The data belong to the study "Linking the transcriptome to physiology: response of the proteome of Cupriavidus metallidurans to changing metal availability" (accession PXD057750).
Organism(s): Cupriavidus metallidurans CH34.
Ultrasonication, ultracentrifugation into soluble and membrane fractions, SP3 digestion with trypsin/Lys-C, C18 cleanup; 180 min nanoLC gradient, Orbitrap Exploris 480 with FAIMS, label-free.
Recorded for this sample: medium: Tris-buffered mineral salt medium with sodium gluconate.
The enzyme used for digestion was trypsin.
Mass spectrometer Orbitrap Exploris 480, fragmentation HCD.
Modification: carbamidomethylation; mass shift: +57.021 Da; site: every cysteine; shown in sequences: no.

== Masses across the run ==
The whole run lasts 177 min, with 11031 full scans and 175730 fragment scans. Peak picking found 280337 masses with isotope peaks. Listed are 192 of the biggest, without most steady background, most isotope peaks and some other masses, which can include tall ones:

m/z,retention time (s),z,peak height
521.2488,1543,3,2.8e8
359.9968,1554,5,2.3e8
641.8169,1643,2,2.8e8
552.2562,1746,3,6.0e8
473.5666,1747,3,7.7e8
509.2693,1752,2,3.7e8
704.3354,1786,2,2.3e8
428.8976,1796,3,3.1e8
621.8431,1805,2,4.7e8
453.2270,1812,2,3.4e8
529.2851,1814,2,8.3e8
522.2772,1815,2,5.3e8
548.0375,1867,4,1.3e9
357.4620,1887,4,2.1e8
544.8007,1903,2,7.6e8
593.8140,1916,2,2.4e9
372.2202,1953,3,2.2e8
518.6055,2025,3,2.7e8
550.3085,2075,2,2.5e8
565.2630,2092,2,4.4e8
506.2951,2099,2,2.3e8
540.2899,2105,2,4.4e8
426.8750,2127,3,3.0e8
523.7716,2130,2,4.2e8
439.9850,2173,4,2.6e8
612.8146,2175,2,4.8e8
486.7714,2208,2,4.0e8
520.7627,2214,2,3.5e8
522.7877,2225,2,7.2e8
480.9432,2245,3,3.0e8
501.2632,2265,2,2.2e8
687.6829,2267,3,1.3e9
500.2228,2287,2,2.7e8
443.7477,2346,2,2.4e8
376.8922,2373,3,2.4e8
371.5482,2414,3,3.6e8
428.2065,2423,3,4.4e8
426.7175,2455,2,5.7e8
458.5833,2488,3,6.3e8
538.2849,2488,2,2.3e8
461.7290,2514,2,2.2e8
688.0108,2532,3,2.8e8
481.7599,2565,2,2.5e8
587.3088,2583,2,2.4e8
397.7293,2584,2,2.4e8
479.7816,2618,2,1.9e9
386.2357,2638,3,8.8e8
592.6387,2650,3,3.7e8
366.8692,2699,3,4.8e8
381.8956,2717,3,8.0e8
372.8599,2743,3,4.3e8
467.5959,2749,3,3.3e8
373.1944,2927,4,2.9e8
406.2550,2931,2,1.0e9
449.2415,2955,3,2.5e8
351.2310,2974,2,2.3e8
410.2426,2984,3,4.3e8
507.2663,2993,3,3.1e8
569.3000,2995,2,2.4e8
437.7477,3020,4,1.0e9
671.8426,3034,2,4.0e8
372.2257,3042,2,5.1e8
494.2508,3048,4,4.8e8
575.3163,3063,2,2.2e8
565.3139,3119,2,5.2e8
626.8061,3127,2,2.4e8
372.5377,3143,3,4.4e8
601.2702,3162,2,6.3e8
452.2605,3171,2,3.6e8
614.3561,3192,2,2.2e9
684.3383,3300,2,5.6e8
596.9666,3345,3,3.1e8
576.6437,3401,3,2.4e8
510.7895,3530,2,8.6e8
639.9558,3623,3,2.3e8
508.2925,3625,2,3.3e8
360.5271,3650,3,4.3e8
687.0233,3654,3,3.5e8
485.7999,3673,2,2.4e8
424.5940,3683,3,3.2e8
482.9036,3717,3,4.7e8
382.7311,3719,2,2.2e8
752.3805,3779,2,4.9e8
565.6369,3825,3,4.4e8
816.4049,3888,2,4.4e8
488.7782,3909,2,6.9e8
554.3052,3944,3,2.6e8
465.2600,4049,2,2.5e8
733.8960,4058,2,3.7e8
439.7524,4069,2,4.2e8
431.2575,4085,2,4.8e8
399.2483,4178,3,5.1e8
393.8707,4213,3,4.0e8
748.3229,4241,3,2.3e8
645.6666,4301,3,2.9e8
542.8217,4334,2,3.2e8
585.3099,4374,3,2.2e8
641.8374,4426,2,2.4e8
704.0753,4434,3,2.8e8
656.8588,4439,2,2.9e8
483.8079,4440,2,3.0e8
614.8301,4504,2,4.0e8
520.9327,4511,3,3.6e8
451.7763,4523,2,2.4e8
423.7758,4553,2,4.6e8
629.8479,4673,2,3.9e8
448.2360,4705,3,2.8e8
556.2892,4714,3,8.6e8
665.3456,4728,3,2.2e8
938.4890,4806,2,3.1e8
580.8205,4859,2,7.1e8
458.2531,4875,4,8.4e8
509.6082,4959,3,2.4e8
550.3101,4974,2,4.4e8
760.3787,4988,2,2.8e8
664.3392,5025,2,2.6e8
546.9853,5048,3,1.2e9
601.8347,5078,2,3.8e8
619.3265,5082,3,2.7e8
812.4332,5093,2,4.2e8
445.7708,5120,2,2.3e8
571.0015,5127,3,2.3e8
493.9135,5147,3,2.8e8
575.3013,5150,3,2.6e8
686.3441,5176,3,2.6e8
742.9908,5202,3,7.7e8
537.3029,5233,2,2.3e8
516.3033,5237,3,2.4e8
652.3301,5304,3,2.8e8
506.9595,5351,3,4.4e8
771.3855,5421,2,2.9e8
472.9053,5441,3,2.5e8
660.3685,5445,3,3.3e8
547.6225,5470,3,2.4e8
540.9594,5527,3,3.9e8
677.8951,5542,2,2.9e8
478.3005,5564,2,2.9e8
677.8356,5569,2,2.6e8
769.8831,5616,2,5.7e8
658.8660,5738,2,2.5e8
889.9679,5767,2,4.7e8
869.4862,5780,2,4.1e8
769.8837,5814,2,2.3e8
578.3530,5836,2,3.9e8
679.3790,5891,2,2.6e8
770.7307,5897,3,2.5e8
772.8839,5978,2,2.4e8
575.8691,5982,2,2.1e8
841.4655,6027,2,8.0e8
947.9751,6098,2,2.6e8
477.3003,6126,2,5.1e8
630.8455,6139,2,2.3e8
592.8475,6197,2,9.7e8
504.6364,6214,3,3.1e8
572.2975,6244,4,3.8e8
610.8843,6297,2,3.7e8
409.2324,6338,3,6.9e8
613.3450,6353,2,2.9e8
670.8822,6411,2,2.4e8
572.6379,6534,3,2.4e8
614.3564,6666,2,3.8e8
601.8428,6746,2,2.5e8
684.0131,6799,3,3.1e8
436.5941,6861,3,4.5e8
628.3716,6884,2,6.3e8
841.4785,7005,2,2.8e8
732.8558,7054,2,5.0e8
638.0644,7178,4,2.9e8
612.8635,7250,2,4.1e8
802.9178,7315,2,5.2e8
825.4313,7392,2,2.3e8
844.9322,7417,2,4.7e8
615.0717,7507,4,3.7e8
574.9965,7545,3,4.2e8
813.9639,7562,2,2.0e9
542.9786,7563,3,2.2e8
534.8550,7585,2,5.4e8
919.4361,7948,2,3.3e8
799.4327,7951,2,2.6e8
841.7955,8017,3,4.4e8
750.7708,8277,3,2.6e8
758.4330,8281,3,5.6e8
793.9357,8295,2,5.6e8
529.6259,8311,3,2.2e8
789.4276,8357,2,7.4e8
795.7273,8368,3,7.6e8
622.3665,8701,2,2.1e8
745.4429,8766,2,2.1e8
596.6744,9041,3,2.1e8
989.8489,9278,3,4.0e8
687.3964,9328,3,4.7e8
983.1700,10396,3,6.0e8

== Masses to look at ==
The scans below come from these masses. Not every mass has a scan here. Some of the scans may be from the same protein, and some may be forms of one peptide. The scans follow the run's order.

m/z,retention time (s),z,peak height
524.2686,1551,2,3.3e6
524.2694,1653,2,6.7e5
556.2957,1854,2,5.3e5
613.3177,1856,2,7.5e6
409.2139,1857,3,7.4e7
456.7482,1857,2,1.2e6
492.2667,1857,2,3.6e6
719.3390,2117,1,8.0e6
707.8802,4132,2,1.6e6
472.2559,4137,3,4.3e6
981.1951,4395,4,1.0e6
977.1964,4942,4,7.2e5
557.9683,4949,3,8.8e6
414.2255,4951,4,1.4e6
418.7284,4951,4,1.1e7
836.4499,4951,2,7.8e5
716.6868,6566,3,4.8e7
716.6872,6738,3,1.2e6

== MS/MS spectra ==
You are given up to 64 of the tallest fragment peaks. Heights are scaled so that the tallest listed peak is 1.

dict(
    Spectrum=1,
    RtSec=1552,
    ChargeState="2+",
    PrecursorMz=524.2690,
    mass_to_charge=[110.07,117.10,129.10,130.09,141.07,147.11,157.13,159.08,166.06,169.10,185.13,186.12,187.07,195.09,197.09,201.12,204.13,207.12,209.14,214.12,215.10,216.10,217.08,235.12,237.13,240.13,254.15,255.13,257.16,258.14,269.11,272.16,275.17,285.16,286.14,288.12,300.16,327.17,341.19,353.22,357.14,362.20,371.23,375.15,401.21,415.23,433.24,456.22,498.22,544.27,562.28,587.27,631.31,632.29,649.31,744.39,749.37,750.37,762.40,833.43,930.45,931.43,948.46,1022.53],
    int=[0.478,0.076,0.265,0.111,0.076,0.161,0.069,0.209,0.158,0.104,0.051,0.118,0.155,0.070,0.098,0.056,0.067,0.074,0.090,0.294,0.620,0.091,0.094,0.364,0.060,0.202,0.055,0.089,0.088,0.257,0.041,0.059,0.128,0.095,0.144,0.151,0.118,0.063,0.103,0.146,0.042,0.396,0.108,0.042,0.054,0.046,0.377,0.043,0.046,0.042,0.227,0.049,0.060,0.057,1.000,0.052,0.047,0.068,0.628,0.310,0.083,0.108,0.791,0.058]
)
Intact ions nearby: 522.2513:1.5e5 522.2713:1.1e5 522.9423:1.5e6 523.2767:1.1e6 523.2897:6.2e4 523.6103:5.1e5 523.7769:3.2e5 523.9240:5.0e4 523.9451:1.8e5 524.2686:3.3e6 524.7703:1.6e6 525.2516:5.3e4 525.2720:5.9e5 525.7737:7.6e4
Peak labels: {"129.10": "y1-H2O", "130.09": "y1-NH3", "141.07": "internal-AS-H2O", "147.11": "y1", "157.13": "internal-AL-CO", "159.08": "internal-AS", "185.13": "internal-AL", "187.07": "internal-N(+0.98)A", "197.09": "b2-H2O", "201.12": "internal-LS", "215.10": "b2", "216.10": "internal-SQ", "217.08": "internal-SE", "254.15": "internal-ALS-H2O", "257.16": "y2-H2O", "258.14": "a3", "269.11": "b3-NH3", "272.16": "internal-ALS", "275.17": "y2", "286.14": "b3", "288.12": "internal-SEA", "300.16": "internal-N(+0.98)AL", "362.20": "y3", "375.15": "internal-SEAS", "401.21": "internal-ALSE", "415.23": "y4-H2O", "433.24": "y4", "544.27": "y5-H2O", "562.28": "y5", "631.31": "y6-H2O", "632.29": "y6-NH3", "649.31": "y6", "744.39": "y7-H2O", "762.40": "y7", "833.43": "y8", "930.45": "y9-H2O", "931.43": "y9-NH3", "948.46": "y9"}
First choice: VN(+0.98)ALSEASQK, probability 99%
From: Chaperone protein DnaK (dnaK, O33522)

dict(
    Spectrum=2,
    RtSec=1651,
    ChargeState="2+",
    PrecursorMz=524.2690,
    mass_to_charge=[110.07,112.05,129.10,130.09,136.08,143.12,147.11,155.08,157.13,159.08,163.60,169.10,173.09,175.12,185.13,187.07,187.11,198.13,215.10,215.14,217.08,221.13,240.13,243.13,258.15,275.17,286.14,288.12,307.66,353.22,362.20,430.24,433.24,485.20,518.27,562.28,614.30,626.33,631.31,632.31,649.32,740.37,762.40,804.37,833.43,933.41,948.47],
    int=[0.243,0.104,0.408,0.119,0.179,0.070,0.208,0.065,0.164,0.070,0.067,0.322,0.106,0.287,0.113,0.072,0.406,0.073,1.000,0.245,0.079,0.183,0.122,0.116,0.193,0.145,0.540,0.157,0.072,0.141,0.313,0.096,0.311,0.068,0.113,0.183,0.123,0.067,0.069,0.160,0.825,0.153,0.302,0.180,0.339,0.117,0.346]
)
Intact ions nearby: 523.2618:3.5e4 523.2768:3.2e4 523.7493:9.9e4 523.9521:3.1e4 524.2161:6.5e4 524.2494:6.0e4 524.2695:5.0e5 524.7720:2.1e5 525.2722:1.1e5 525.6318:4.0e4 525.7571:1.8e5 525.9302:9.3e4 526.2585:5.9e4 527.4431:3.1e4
Same precursor as scan 1, but 2 min later. Shared peaks include that scan's y2, y3, y4, y5, y6, y7, y8 and y9.
Peak labels: {"129.10": "y1-H2O", "130.09": "y1-NH3", "147.11": "y1", "157.13": "internal-AL-CO", "159.08": "internal-AS", "185.13": "internal-AL", "187.07": "internal-N(+0.98)A", "187.11": "a2", "215.10": "b2", "217.08": "internal-SE", "258.15": "a3", "275.17": "y2", "286.14": "b3", "288.12": "internal-SEA", "362.20": "y3", "433.24": "y4", "562.28": "y5", "631.31": "y6-H2O", "649.32": "y6", "762.40": "y7", "833.43": "y8", "948.47": "y9"}
First choice: VN(+0.98)ALSEASQK, probability 99%
From: Chaperone protein DnaK (dnaK, O33522)

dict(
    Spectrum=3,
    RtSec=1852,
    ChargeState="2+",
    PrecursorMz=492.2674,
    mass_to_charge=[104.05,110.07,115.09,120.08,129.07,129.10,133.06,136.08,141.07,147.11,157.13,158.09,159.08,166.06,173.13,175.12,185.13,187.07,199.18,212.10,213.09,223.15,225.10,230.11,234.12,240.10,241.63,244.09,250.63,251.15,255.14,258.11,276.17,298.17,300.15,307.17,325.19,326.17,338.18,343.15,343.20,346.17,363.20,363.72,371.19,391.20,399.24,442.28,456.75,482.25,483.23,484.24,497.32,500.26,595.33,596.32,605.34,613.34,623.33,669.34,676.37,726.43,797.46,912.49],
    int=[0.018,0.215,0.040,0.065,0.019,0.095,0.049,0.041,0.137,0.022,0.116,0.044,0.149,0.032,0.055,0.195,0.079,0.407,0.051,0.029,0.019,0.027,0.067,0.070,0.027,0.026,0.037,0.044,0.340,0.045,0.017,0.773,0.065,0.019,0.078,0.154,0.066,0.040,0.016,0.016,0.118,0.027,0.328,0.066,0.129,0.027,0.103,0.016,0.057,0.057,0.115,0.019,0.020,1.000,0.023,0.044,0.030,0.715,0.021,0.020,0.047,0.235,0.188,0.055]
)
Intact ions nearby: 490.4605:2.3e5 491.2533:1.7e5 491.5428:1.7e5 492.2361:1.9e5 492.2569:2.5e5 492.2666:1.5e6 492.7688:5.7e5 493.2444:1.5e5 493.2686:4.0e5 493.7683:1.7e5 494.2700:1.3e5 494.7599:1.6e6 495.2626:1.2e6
Peak labels: {"110.07": "H immonium", "157.13": "internal-AL-CO", "158.09": "y1-NH3", "159.08": "a2", "175.12": "y1", "185.13": "internal-AL", "187.07": "b2", "223.15": "internal-IH-CO", "225.10": "internal-HS", "230.11": "a3", "240.10": "b3-H2O", "241.63": "y4-H2O²⁺", "250.63": "y4²⁺", "251.15": "internal-IH", "258.11": "b3", "276.17": "y2", "298.17": "y5-H2O²⁺", "300.15": "internal-DAL", "307.17": "y5²⁺", "338.18": "internal-IHS", "343.20": "a4", "346.17": "y3-NH3", "363.20": "y3", "363.72": "y6²⁺", "371.19": "b4", "399.24": "y7²⁺", "456.75": "y8²⁺", "482.25": "y4-H2O", "483.23": "y4-NH3", "500.26": "y4", "595.33": "y5-H2O", "596.32": "y5-NH3", "613.34": "y5", "726.43": "y6", "797.46": "y7", "912.49": "y8"}
First choice: ADALIHSTR, probability 99%
From: Chaperone protein DnaK (dnaK, O33522)

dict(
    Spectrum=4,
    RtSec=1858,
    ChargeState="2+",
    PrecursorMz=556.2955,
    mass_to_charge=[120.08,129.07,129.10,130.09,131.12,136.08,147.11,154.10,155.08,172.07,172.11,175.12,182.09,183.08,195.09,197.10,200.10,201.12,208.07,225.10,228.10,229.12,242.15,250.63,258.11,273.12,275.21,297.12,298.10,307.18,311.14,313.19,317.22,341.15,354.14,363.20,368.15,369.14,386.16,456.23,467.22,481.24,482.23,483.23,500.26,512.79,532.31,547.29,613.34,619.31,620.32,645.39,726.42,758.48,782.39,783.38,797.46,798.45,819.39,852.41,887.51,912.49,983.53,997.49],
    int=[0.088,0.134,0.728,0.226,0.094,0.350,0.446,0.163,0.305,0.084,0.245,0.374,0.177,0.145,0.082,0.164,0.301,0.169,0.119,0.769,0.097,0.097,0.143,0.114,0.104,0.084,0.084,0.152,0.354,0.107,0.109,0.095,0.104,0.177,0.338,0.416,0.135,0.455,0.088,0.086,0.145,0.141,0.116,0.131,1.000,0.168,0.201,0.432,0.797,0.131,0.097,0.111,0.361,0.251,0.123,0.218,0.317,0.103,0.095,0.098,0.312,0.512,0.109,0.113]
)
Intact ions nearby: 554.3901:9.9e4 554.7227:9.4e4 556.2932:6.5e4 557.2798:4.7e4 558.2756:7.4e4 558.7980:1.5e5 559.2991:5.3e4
Relative to scan 3, the neutral mass is about 128.06 Da heavier. Recurring here: scan 3's y1, y3, y4, y5, y5²⁺, y6, y7 and y8.
Peak labels: {"172.11": "a2", "175.12": "y1", "182.09": "b2-H2O", "183.08": "b2-NH3", "197.10": "internal-HS-CO", "200.10": "b2", "225.10": "internal-HS", "258.11": "internal-ADA", "297.12": "b3-H2O", "298.10": "b3-NH3", "307.18": "y5²⁺", "363.20": "y3", "368.15": "b4-H2O", "369.14": "b4-NH3", "481.24": "b5-H2O", "483.23": "y4-NH3", "500.26": "y4", "547.29": "parent-H2O²⁺", "613.34": "y5", "726.42": "y6", "797.46": "y7", "819.39": "b8-NH3", "912.49": "y8", "983.53": "y9"}
First choice: QADALIHSTR, probability 99%
From: Chaperone protein DnaK (dnaK, O33522)

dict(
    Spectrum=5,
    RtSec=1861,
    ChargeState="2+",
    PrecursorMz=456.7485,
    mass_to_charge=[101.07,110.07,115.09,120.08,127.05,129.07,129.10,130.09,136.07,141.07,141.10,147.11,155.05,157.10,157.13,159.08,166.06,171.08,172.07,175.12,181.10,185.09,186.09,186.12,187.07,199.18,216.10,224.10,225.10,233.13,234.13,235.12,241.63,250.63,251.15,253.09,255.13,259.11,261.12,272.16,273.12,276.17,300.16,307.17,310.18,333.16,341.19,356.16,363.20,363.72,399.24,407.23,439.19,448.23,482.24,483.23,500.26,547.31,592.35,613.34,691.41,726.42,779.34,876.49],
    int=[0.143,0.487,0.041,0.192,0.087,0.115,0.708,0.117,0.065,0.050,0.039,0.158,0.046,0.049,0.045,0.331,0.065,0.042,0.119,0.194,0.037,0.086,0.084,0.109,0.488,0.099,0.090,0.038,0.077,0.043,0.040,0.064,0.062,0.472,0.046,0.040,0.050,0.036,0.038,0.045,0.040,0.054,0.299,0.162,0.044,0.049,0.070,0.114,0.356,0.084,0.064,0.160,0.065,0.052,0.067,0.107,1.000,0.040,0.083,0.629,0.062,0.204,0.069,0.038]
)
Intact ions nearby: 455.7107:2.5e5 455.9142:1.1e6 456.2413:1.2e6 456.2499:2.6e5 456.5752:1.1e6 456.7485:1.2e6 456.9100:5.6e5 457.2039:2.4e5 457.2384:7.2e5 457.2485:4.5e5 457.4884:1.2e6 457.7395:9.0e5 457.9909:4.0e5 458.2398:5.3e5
Against scan 3, the neutral mass is about 71.04 Da lighter. The two peak together, so the shorter may have broken off the longer in the ion source. The peaks in common include scan 3's y3, y4, y4²⁺, y5, y5²⁺, y6, y6²⁺ and y7²⁺. Moved by the same mass: scan 3's b3 to 187.07 (b2 here), b4 to 300.16 (b3 here).
Peak labels: {"110.07": "H immonium", "159.08": "a2", "175.12": "y1", "187.07": "b2", "225.10": "internal-HS", "241.63": "y4-H2O²⁺", "250.63": "y4²⁺", "251.15": "internal-IH", "272.16": "a3", "276.17": "y2", "300.16": "b3", "307.17": "y5²⁺", "363.20": "y3", "363.72": "y6²⁺", "399.24": "y7²⁺", "448.23": "parent-NH3²⁺", "482.24": "y4-H2O", "483.23": "y4-NH3", "500.26": "y4", "613.34": "y5", "726.42": "y6"}
First choice: DALIHSTR, probability 99%
From: Chaperone protein DnaK (dnaK, O33522)

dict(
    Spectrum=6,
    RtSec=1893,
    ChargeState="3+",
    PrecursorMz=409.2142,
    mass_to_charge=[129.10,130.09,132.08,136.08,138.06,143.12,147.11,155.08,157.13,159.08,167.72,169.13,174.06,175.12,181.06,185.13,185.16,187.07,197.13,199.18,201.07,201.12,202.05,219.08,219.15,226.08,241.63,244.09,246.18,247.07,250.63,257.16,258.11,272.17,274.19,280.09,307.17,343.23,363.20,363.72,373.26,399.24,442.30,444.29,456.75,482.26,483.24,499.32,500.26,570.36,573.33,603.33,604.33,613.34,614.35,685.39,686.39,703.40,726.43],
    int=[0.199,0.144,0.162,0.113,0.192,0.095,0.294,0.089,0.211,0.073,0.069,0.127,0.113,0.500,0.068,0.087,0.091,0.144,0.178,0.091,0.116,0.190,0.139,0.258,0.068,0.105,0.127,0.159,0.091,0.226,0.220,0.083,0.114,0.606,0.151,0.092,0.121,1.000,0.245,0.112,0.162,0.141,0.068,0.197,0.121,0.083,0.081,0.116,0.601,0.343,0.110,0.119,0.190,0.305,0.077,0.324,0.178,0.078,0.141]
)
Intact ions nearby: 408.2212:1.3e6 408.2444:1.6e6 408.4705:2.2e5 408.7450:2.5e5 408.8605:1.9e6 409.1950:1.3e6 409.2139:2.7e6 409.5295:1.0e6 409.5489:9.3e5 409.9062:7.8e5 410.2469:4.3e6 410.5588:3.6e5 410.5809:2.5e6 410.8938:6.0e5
Against scan 4, this peptide measures about 114.04 Da heavier. Recurring here: that scan's y1, y3, y4, y5, y5²⁺ and y6.
Peak labels: {"175.12": "y1", "226.08": "b2-NH3", "241.63": "y4-H2O²⁺", "250.63": "y4²⁺", "258.11": "internal-ADA", "307.17": "y5²⁺", "363.20": "y3", "363.72": "y6²⁺", "399.24": "y7²⁺", "456.75": "y8²⁺", "500.26": "y4", "613.34": "y5", "726.43": "y6"}
First choice: NQADALIHSTR, probability 99%
From: Chaperone protein DnaK (dnaK, O33522)

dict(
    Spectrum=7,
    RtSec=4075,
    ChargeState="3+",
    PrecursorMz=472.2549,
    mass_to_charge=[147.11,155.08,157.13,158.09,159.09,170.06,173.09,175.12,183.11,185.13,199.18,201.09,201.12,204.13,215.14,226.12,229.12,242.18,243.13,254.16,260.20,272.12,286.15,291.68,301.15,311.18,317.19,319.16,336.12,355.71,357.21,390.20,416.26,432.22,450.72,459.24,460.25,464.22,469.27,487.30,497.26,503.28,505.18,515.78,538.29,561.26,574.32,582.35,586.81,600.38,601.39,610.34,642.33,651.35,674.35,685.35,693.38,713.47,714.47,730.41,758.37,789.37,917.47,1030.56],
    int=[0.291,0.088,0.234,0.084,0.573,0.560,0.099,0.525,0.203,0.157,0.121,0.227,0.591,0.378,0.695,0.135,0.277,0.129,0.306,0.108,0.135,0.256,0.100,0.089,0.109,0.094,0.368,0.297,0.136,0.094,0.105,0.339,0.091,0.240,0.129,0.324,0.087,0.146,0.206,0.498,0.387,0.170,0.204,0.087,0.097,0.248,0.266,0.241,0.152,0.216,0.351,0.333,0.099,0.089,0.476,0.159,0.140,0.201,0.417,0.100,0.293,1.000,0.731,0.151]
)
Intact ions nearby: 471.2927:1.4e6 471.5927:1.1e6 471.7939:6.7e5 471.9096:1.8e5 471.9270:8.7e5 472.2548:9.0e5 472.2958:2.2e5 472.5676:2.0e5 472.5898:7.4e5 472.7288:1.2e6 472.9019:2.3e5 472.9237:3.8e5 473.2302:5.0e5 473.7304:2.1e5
Peak labels: {"158.09": "y1-NH3", "175.12": "y1", "215.14": "a2", "243.13": "b2", "272.12": "internal-EAA", "317.19": "y3", "357.21": "internal-IKD", "432.22": "y4", "450.72": "y8-NH3²⁺", "459.24": "y8²⁺", "515.78": "y9²⁺", "561.26": "y5", "586.81": "y11²⁺", "642.33": "y12-H2O²⁺", "674.35": "y6", "789.37": "y7", "917.47": "y8", "1030.56": "y9"}
First choice: IEAAIKDLEDAAR, probability 99%
From: Chaperone protein DnaK (dnaK, O33522)
Probable second peptide in the scan: EVLIALQR [z=2] - b2 229.12, y3 416.26, y4 487.30, y5 600.38, y6 713.47

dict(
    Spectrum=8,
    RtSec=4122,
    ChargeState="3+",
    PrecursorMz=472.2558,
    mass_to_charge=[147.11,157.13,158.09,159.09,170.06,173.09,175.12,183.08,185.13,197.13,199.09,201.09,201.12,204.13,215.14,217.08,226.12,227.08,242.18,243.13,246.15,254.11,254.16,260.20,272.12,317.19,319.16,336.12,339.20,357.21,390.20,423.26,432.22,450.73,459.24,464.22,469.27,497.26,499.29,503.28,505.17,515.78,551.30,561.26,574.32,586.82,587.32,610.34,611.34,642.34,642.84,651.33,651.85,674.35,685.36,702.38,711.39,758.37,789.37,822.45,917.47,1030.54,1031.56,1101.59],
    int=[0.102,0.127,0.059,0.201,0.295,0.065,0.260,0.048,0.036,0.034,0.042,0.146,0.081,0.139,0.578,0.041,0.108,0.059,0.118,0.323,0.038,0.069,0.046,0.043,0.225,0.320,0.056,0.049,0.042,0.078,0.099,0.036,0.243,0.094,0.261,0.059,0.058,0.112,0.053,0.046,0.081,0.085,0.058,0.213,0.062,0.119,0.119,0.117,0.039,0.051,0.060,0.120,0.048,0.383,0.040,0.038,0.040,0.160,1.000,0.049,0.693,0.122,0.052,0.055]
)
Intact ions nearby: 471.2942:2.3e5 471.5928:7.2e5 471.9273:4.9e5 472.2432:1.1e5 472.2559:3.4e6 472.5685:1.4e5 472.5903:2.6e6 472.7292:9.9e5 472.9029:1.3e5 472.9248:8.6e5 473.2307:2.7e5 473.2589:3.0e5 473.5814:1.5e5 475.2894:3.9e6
Same precursor as scan 7. Recurring here: that scan's y4, y5, y6, y7, y8, y8²⁺, y9²⁺ and y11²⁺.
Peak labels: {"157.13": "internal-AI-CO", "158.09": "y1-NH3", "173.09": "internal-EA-CO", "175.12": "y1", "183.08": "internal-EA-H2O", "185.13": "internal-AI", "201.09": "internal-EA", "215.14": "a2", "242.18": "internal-IK", "243.13": "b2", "246.15": "y2", "254.11": "internal-EAA-H2O", "272.12": "internal-EAA", "317.19": "y3", "357.21": "internal-IKD", "432.22": "y4", "450.73": "y8-NH3²⁺", "459.24": "y8²⁺", "515.78": "y9²⁺", "551.30": "y10²⁺", "561.26": "y5", "586.82": "y11²⁺", "587.32": "y11²⁺ iso1", "651.33": "y12²⁺", "674.35": "y6", "789.37": "y7", "917.47": "y8", "1101.59": "y10"}
First choice: IEAAIKDLEDAAR, probability 99%
From: Chaperone protein DnaK (dnaK, O33522)

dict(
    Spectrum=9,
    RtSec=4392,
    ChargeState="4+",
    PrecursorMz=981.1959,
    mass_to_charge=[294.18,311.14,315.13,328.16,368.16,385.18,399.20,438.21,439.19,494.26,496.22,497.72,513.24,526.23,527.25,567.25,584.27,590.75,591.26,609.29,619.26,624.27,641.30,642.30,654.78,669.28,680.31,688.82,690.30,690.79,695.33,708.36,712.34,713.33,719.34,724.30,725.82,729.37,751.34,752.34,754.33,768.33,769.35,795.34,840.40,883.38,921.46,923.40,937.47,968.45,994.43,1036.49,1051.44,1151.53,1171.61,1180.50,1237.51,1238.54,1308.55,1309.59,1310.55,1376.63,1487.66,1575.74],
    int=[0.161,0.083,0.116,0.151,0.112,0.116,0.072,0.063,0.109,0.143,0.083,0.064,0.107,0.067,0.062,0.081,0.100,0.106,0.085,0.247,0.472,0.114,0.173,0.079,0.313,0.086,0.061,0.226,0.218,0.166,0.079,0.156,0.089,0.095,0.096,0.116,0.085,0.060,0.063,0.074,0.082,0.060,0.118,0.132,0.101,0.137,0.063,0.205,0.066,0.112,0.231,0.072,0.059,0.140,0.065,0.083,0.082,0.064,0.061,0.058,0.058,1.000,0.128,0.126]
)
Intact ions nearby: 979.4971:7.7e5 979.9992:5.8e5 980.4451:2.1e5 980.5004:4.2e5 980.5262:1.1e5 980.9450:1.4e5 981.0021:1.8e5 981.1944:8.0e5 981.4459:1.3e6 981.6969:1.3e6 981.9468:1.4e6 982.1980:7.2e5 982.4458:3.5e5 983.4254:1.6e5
Peak labels: {"294.18": "y2", "315.13": "internal-AGEG", "328.16": "internal-QAQ", "385.18": "internal-QQQ", "399.20": "internal-QAQA", "494.26": "y4", "567.25": "y10-H2O²⁺", "609.29": "y5", "669.28": "internal-PQDDNV", "680.31": "y12-NH3²⁺", "688.82": "y12²⁺", "708.36": "y6", "724.30": "b6", "795.34": "b7", "921.46": "y8", "923.40": "b8", "994.43": "b9", "1036.49": "y9", "1051.44": "b10", "1151.53": "y10", "1180.50": "b11", "1237.51": "b12", "1308.55": "b13", "1376.63": "y12", "1487.66": "y13-NH3", "1575.74": "y14"}
First choice: VYADM(+15.99)QAQAGEGAAAGAGAAGGAQQQAQPQDDNVVDAEFK, probability 90%
From: Chaperone protein DnaK (dnaK, O33522)

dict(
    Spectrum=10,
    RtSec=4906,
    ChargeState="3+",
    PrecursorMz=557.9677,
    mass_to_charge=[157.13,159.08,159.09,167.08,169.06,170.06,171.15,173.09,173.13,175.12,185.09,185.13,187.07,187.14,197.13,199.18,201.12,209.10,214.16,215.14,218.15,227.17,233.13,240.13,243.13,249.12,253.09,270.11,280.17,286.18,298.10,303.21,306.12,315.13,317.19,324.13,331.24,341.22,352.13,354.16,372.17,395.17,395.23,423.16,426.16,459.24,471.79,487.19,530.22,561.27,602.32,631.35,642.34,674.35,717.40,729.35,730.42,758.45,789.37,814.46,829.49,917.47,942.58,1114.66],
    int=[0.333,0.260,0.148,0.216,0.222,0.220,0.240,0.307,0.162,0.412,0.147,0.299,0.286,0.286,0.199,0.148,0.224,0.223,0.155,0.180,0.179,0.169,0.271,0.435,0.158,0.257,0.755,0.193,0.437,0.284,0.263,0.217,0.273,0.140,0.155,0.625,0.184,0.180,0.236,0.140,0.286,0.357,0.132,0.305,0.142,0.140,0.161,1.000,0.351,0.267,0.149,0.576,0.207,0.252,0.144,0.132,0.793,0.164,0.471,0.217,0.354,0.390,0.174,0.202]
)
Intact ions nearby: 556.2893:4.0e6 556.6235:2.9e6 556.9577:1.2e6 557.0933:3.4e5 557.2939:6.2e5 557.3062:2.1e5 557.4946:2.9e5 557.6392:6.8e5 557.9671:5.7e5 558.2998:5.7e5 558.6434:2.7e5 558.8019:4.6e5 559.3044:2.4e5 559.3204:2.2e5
Compared with scan 8, this peptide measures about 257.14 Da heavier. Shared peaks include scan 8's y1, y3, y5, y6, y7, y8 and y8²⁺.
Peak labels: {"175.12": "y1", "240.13": "b2-H2O", "317.19": "y3", "459.24": "y8²⁺", "561.27": "y5", "642.34": "b6", "674.35": "y6", "789.37": "y7", "917.47": "y8"}
First choice: EKIEAAIKDLEDAAR, probability 99%
From: Chaperone protein DnaK (dnaK, O33522)

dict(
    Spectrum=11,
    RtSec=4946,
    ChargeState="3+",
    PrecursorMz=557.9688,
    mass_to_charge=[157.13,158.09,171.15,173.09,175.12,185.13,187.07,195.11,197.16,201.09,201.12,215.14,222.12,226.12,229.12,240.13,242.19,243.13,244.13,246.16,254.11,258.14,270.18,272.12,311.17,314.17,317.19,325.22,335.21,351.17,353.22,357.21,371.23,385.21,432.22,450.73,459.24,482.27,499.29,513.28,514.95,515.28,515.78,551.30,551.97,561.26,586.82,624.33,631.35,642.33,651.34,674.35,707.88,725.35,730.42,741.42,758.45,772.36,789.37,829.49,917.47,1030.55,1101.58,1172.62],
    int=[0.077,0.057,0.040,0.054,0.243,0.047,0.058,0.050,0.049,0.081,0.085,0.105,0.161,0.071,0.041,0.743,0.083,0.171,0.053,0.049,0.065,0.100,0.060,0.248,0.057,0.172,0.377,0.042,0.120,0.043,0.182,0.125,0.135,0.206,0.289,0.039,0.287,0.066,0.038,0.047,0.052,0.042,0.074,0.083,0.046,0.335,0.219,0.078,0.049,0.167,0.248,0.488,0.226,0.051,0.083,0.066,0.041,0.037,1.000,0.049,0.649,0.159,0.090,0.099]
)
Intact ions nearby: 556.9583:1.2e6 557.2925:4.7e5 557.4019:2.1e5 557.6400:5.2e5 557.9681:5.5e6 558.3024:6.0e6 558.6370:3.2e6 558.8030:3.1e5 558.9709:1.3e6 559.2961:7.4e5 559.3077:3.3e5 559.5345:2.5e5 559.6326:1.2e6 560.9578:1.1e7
The same precursor as scan 10. Shared peaks include scan 10's y1, y3, y5, y6, y7, y8 and y8²⁺.
Peak labels: {"157.13": "internal-AI-CO", "158.09": "y1-NH3", "173.09": "internal-EA-CO", "175.12": "y1", "185.13": "internal-AI", "187.07": "internal-DA", "201.09": "internal-EA", "215.14": "internal-IE-CO", "240.13": "b2-H2O", "242.19": "internal-KI", "243.13": "internal-IE", "244.13": "internal-KD", "246.16": "y2", "254.11": "internal-EAA-H2O", "258.14": "b2", "272.12": "internal-EAA", "314.17": "internal-IEA", "317.19": "y3", "353.22": "b3-H2O", "357.21": "internal-IKD", "371.23": "b3", "385.21": "internal-IEAA", "432.22": "y4", "450.73": "y8-NH3²⁺", "459.24": "y8²⁺", "482.27": "b4-H2O", "514.95": "y14³⁺", "515.78": "y9²⁺", "551.30": "y10²⁺", "551.97": "parent-H2O³⁺", "561.26": "y5", "586.82": "y11²⁺", "624.33": "b6-H2O", "651.34": "y12²⁺", "674.35": "y6", "707.88": "y13²⁺", "789.37": "y7", "917.47": "y8", "1030.55": "y9", "1101.58": "y10", "1172.62": "y11"}
First choice: EKIEAAIKDLEDAAR, probability 99%
From: Chaperone protein DnaK (dnaK, O33522)

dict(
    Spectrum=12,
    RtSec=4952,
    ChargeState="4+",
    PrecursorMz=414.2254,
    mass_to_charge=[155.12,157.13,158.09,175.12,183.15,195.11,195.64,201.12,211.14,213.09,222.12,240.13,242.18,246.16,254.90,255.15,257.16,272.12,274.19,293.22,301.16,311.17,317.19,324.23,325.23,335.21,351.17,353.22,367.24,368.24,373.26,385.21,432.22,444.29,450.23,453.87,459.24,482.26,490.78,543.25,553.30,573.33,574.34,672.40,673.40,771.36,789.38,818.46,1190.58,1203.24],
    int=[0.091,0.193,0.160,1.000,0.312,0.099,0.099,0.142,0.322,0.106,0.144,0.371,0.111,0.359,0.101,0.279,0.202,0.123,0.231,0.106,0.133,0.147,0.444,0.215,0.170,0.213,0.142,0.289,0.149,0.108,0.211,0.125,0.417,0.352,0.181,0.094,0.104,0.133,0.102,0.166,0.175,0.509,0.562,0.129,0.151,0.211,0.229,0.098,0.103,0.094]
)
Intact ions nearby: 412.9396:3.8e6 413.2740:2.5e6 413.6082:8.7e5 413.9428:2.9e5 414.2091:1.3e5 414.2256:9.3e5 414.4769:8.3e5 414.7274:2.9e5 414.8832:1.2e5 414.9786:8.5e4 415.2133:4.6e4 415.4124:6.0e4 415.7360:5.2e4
Relative to scan 10, this peptide measures about 18.01 Da lighter. The peaks in common include that scan's y1, y3, y7 and y8²⁺.
Peak labels: {"158.09": "y1-NH3", "175.12": "y1", "222.12": "b2-H2O", "240.13": "b2", "242.18": "internal-KI", "246.16": "y2", "272.12": "internal-EAA", "317.19": "y3", "325.23": "a3", "335.21": "b3-H2O", "353.22": "b3", "385.21": "internal-IEAA", "432.22": "y4", "450.23": "y8-H2O²⁺", "459.24": "y8²⁺", "482.26": "b4", "490.78": "b9²⁺", "543.25": "y5-H2O", "553.30": "b5", "771.36": "y7-H2O", "789.38": "y7"}
First choice: (-18.01)-EKIEAAIKDLEDAAR, probability 75%
From: Chaperone protein DnaK (dnaK, O33522), if the peptide is right

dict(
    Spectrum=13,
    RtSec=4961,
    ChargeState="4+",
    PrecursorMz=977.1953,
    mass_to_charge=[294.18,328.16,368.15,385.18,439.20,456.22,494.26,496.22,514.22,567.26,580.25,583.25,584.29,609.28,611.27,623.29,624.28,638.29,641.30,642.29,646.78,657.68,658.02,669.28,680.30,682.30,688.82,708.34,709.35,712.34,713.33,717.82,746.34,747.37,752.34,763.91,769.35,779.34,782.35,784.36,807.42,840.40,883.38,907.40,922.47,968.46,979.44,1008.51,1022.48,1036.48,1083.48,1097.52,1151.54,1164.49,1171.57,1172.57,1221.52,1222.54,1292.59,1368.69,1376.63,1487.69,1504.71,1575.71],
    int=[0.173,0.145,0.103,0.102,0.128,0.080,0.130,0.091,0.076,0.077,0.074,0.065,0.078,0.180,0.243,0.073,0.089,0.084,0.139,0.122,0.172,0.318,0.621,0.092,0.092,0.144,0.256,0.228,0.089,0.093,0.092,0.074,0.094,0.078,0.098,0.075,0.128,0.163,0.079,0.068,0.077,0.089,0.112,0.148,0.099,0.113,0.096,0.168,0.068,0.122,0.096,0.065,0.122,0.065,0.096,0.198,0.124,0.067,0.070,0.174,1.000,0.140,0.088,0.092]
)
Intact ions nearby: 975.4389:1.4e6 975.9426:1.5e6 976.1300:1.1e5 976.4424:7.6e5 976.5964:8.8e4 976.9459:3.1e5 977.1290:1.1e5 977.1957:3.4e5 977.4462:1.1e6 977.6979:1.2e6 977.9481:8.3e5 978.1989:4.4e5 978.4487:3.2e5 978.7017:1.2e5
Against scan 9, the neutral mass is about 16.00 Da lighter. Recurring here: scan 9's y2, y4, y5, y9, y10, y12, y12²⁺ and y14. Shifted by that mass: that scan's b7 to 779.34, b8 to 907.40, b11 to 1164.49, b12 to 1221.52.
Peak labels: {"294.18": "y2", "328.16": "internal-QAQ", "385.18": "internal-QQQ", "456.22": "internal-AQQQ", "494.26": "y4", "567.26": "y10-H2O²⁺", "580.25": "b5", "609.28": "y5", "669.28": "internal-PQDDNV", "680.30": "y12-NH3²⁺", "688.82": "y12²⁺", "779.34": "b7", "807.42": "y7", "907.40": "b8", "1036.48": "y9", "1151.54": "y10", "1164.49": "b11", "1221.52": "b12", "1376.63": "y12", "1487.69": "y13-NH3", "1504.71": "y13", "1575.71": "y14"}
First choice: VYADMQAQAGEGAAAGAGAAGGAQQQAQPQDDNVVDAEFK, probability 90%
From: Chaperone protein DnaK (dnaK, O33522)

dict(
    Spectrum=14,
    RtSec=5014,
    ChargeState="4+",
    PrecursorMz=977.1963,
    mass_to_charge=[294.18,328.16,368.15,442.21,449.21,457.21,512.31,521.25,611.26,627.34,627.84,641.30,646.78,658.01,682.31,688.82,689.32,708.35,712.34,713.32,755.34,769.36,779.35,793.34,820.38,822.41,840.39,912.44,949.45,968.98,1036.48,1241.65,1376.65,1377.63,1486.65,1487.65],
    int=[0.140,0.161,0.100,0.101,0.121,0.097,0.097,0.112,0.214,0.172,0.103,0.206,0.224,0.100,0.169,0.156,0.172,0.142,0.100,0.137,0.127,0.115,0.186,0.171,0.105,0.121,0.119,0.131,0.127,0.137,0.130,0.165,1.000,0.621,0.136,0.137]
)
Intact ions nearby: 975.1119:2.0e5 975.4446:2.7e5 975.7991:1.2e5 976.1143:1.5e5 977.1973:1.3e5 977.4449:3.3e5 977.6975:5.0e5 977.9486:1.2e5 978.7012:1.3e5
Same precursor as scan 13. Recurring here: scan 13's b7, y2, y9, y12 and y12²⁺.
Peak labels: {"294.18": "y2", "328.16": "internal-QAQ", "449.21": "b4", "688.82": "y12²⁺", "689.32": "y12²⁺ iso1", "708.35": "y6", "779.35": "b7", "1036.48": "y9", "1376.65": "y12", "1487.65": "y13-NH3"}
First choice: VYADMQAQAGEGAAAGAGAAGGAQQQAQPQDDNVVDAEFK, probability 60%
From: Chaperone protein DnaK (dnaK, O33522), if the peptide is right

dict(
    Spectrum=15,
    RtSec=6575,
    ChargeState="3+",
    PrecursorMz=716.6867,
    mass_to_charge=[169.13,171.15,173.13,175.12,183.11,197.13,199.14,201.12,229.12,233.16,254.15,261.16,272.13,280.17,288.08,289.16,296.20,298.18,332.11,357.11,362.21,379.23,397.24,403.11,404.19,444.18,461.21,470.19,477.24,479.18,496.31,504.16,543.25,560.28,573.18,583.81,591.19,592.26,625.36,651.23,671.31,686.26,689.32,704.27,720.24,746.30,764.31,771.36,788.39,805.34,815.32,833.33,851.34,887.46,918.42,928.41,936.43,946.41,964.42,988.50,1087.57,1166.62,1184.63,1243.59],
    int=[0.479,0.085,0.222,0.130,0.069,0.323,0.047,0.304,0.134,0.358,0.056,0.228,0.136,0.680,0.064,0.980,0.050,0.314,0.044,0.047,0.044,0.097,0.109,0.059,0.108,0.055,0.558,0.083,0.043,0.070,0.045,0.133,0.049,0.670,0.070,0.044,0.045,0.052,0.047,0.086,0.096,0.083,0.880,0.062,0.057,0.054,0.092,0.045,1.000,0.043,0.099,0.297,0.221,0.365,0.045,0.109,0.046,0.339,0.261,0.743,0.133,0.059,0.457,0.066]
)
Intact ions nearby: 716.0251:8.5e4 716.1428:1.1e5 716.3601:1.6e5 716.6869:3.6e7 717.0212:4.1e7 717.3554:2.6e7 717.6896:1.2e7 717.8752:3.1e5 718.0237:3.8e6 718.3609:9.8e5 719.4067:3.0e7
Peak labels: {"169.13": "internal-PV-CO", "171.15": "internal-VV-CO", "173.13": "internal-SI-CO", "175.12": "y1", "183.11": "internal-SI-H2O", "197.13": "internal-PV", "199.14": "internal-VV", "201.12": "internal-SI", "229.12": "internal-VE", "233.16": "a2", "261.16": "b2", "272.13": "y2-NH3", "280.17": "internal-SIP-H2O", "288.08": "internal-DDG", "289.16": "y2", "298.18": "internal-SIP", "332.11": "internal-TDD", "362.21": "b3", "397.24": "internal-SIPV", "403.11": "internal-DDGD", "404.19": "y3", "444.18": "y4-NH3", "461.21": "y4", "477.24": "b4", "479.18": "internal-FTDD", "496.31": "internal-PVTVV", "543.25": "y5-NH3", "560.28": "y5", "583.81": "y11-H2O²⁺", "592.26": "b5", "625.36": "internal-PVTVVE", "671.31": "y6-H2O", "689.32": "y6", "746.30": "b7-H2O", "764.31": "b7", "771.36": "y7-NH3", "788.39": "y7", "833.33": "b8-H2O", "851.34": "b8", "887.46": "y8", "936.43": "a9", "946.41": "b9-H2O", "964.42": "b9", "988.50": "y9", "1087.57": "y10", "1166.62": "y11-H2O", "1184.63": "y11", "1243.59": "b12-H2O"}
First choice: IFTDDGDSIPVTVVEVGDNR, probability 99%
From: Large ribosomal subunit protein uL3 (rplC, Q1LI37)

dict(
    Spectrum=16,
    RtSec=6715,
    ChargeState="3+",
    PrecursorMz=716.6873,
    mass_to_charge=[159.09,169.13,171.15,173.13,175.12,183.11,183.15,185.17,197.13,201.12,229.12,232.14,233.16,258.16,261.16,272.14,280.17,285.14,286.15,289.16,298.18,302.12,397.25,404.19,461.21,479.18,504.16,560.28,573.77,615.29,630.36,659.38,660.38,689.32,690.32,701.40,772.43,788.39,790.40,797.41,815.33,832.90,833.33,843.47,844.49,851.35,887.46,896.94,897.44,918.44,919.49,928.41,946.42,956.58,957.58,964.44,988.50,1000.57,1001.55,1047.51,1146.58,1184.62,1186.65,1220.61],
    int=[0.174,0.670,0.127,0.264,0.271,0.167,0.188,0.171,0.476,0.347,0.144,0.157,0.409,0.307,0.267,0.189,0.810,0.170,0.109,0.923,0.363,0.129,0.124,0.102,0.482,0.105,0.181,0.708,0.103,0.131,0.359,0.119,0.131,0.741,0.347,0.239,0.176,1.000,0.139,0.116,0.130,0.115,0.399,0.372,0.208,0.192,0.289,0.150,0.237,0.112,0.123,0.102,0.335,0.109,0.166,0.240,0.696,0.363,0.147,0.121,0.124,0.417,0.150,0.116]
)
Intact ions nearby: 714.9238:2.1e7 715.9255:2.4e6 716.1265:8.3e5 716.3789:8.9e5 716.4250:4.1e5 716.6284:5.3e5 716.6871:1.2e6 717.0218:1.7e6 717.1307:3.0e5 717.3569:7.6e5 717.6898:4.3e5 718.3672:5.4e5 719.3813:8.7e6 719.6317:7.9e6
The same precursor as scan 15, but 2 min later. Recurring here: that scan's y3, y4, y5, y6, y7, y8, y9 and y11.
Peak labels: {"169.13": "internal-PV-CO", "173.13": "internal-SI-CO", "175.12": "y1", "183.11": "internal-SI-H2O", "197.13": "internal-PV", "201.12": "internal-SI", "229.12": "internal-VE", "233.16": "a2", "261.16": "b2", "272.14": "y2-NH3", "280.17": "internal-SIP-H2O", "289.16": "y2", "298.18": "internal-SIP", "397.25": "internal-SIPV", "404.19": "y3", "461.21": "y4", "479.18": "internal-FTDD", "560.28": "y5", "689.32": "y6", "788.39": "y7", "833.33": "b8-H2O", "851.35": "b8", "887.46": "y8", "946.42": "b9-H2O", "964.44": "b9", "988.50": "y9", "1184.62": "y11"}
First choice: IFTDDGDSIPVTVVEVGDNR, probability 99%
From: Large ribosomal subunit protein uL3 (rplC, Q1LI37)

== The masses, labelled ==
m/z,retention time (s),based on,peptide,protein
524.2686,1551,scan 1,VN(+0.98)ALSEASQK,dnaK
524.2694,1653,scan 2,VN(+0.98)ALSEASQK,dnaK
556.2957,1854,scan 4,QADALIHSTR,dnaK
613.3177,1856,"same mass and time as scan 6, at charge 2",NQADALIHSTR,dnaK
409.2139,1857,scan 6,NQADALIHSTR,dnaK
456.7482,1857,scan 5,DALIHSTR,dnaK
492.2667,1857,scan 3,ADALIHSTR,dnaK
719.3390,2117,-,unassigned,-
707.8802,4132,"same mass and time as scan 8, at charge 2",IEAAIKDLEDAAR,dnaK
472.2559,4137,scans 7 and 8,IEAAIKDLEDAAR,dnaK
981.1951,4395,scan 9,VYADM(+15.99)QAQAGEGAAAGAGAAGGAQQQAQPQDDNVVDAEFK,dnaK
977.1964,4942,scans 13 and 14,VYADMQAQAGEGAAAGAGAAGGAQQQAQPQDDNVVDAEFK,dnaK
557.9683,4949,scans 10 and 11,EKIEAAIKDLEDAAR,dnaK
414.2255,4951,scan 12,(-18.01)-EKIEAAIKDLEDAAR (uncertain),"dnaK, if the peptide is right"
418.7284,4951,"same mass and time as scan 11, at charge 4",EKIEAAIKDLEDAAR,dnaK
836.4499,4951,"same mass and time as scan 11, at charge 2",EKIEAAIKDLEDAAR,dnaK
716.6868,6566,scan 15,IFTDDGDSIPVTVVEVGDNR,rplC
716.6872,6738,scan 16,IFTDDGDSIPVTVVEVGDNR,rplC

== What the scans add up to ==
- Scans 1, 2, 3, 4, 5, 6, 7, 8, 9, 10, 11 and 13: 8 peptides of Chaperone protein DnaK (dnaK, O33522). These scans cover residues 538-548, 564-578, 589-598 and 603-642 of its 648 residues. Scans 12 and 14 may belong here too.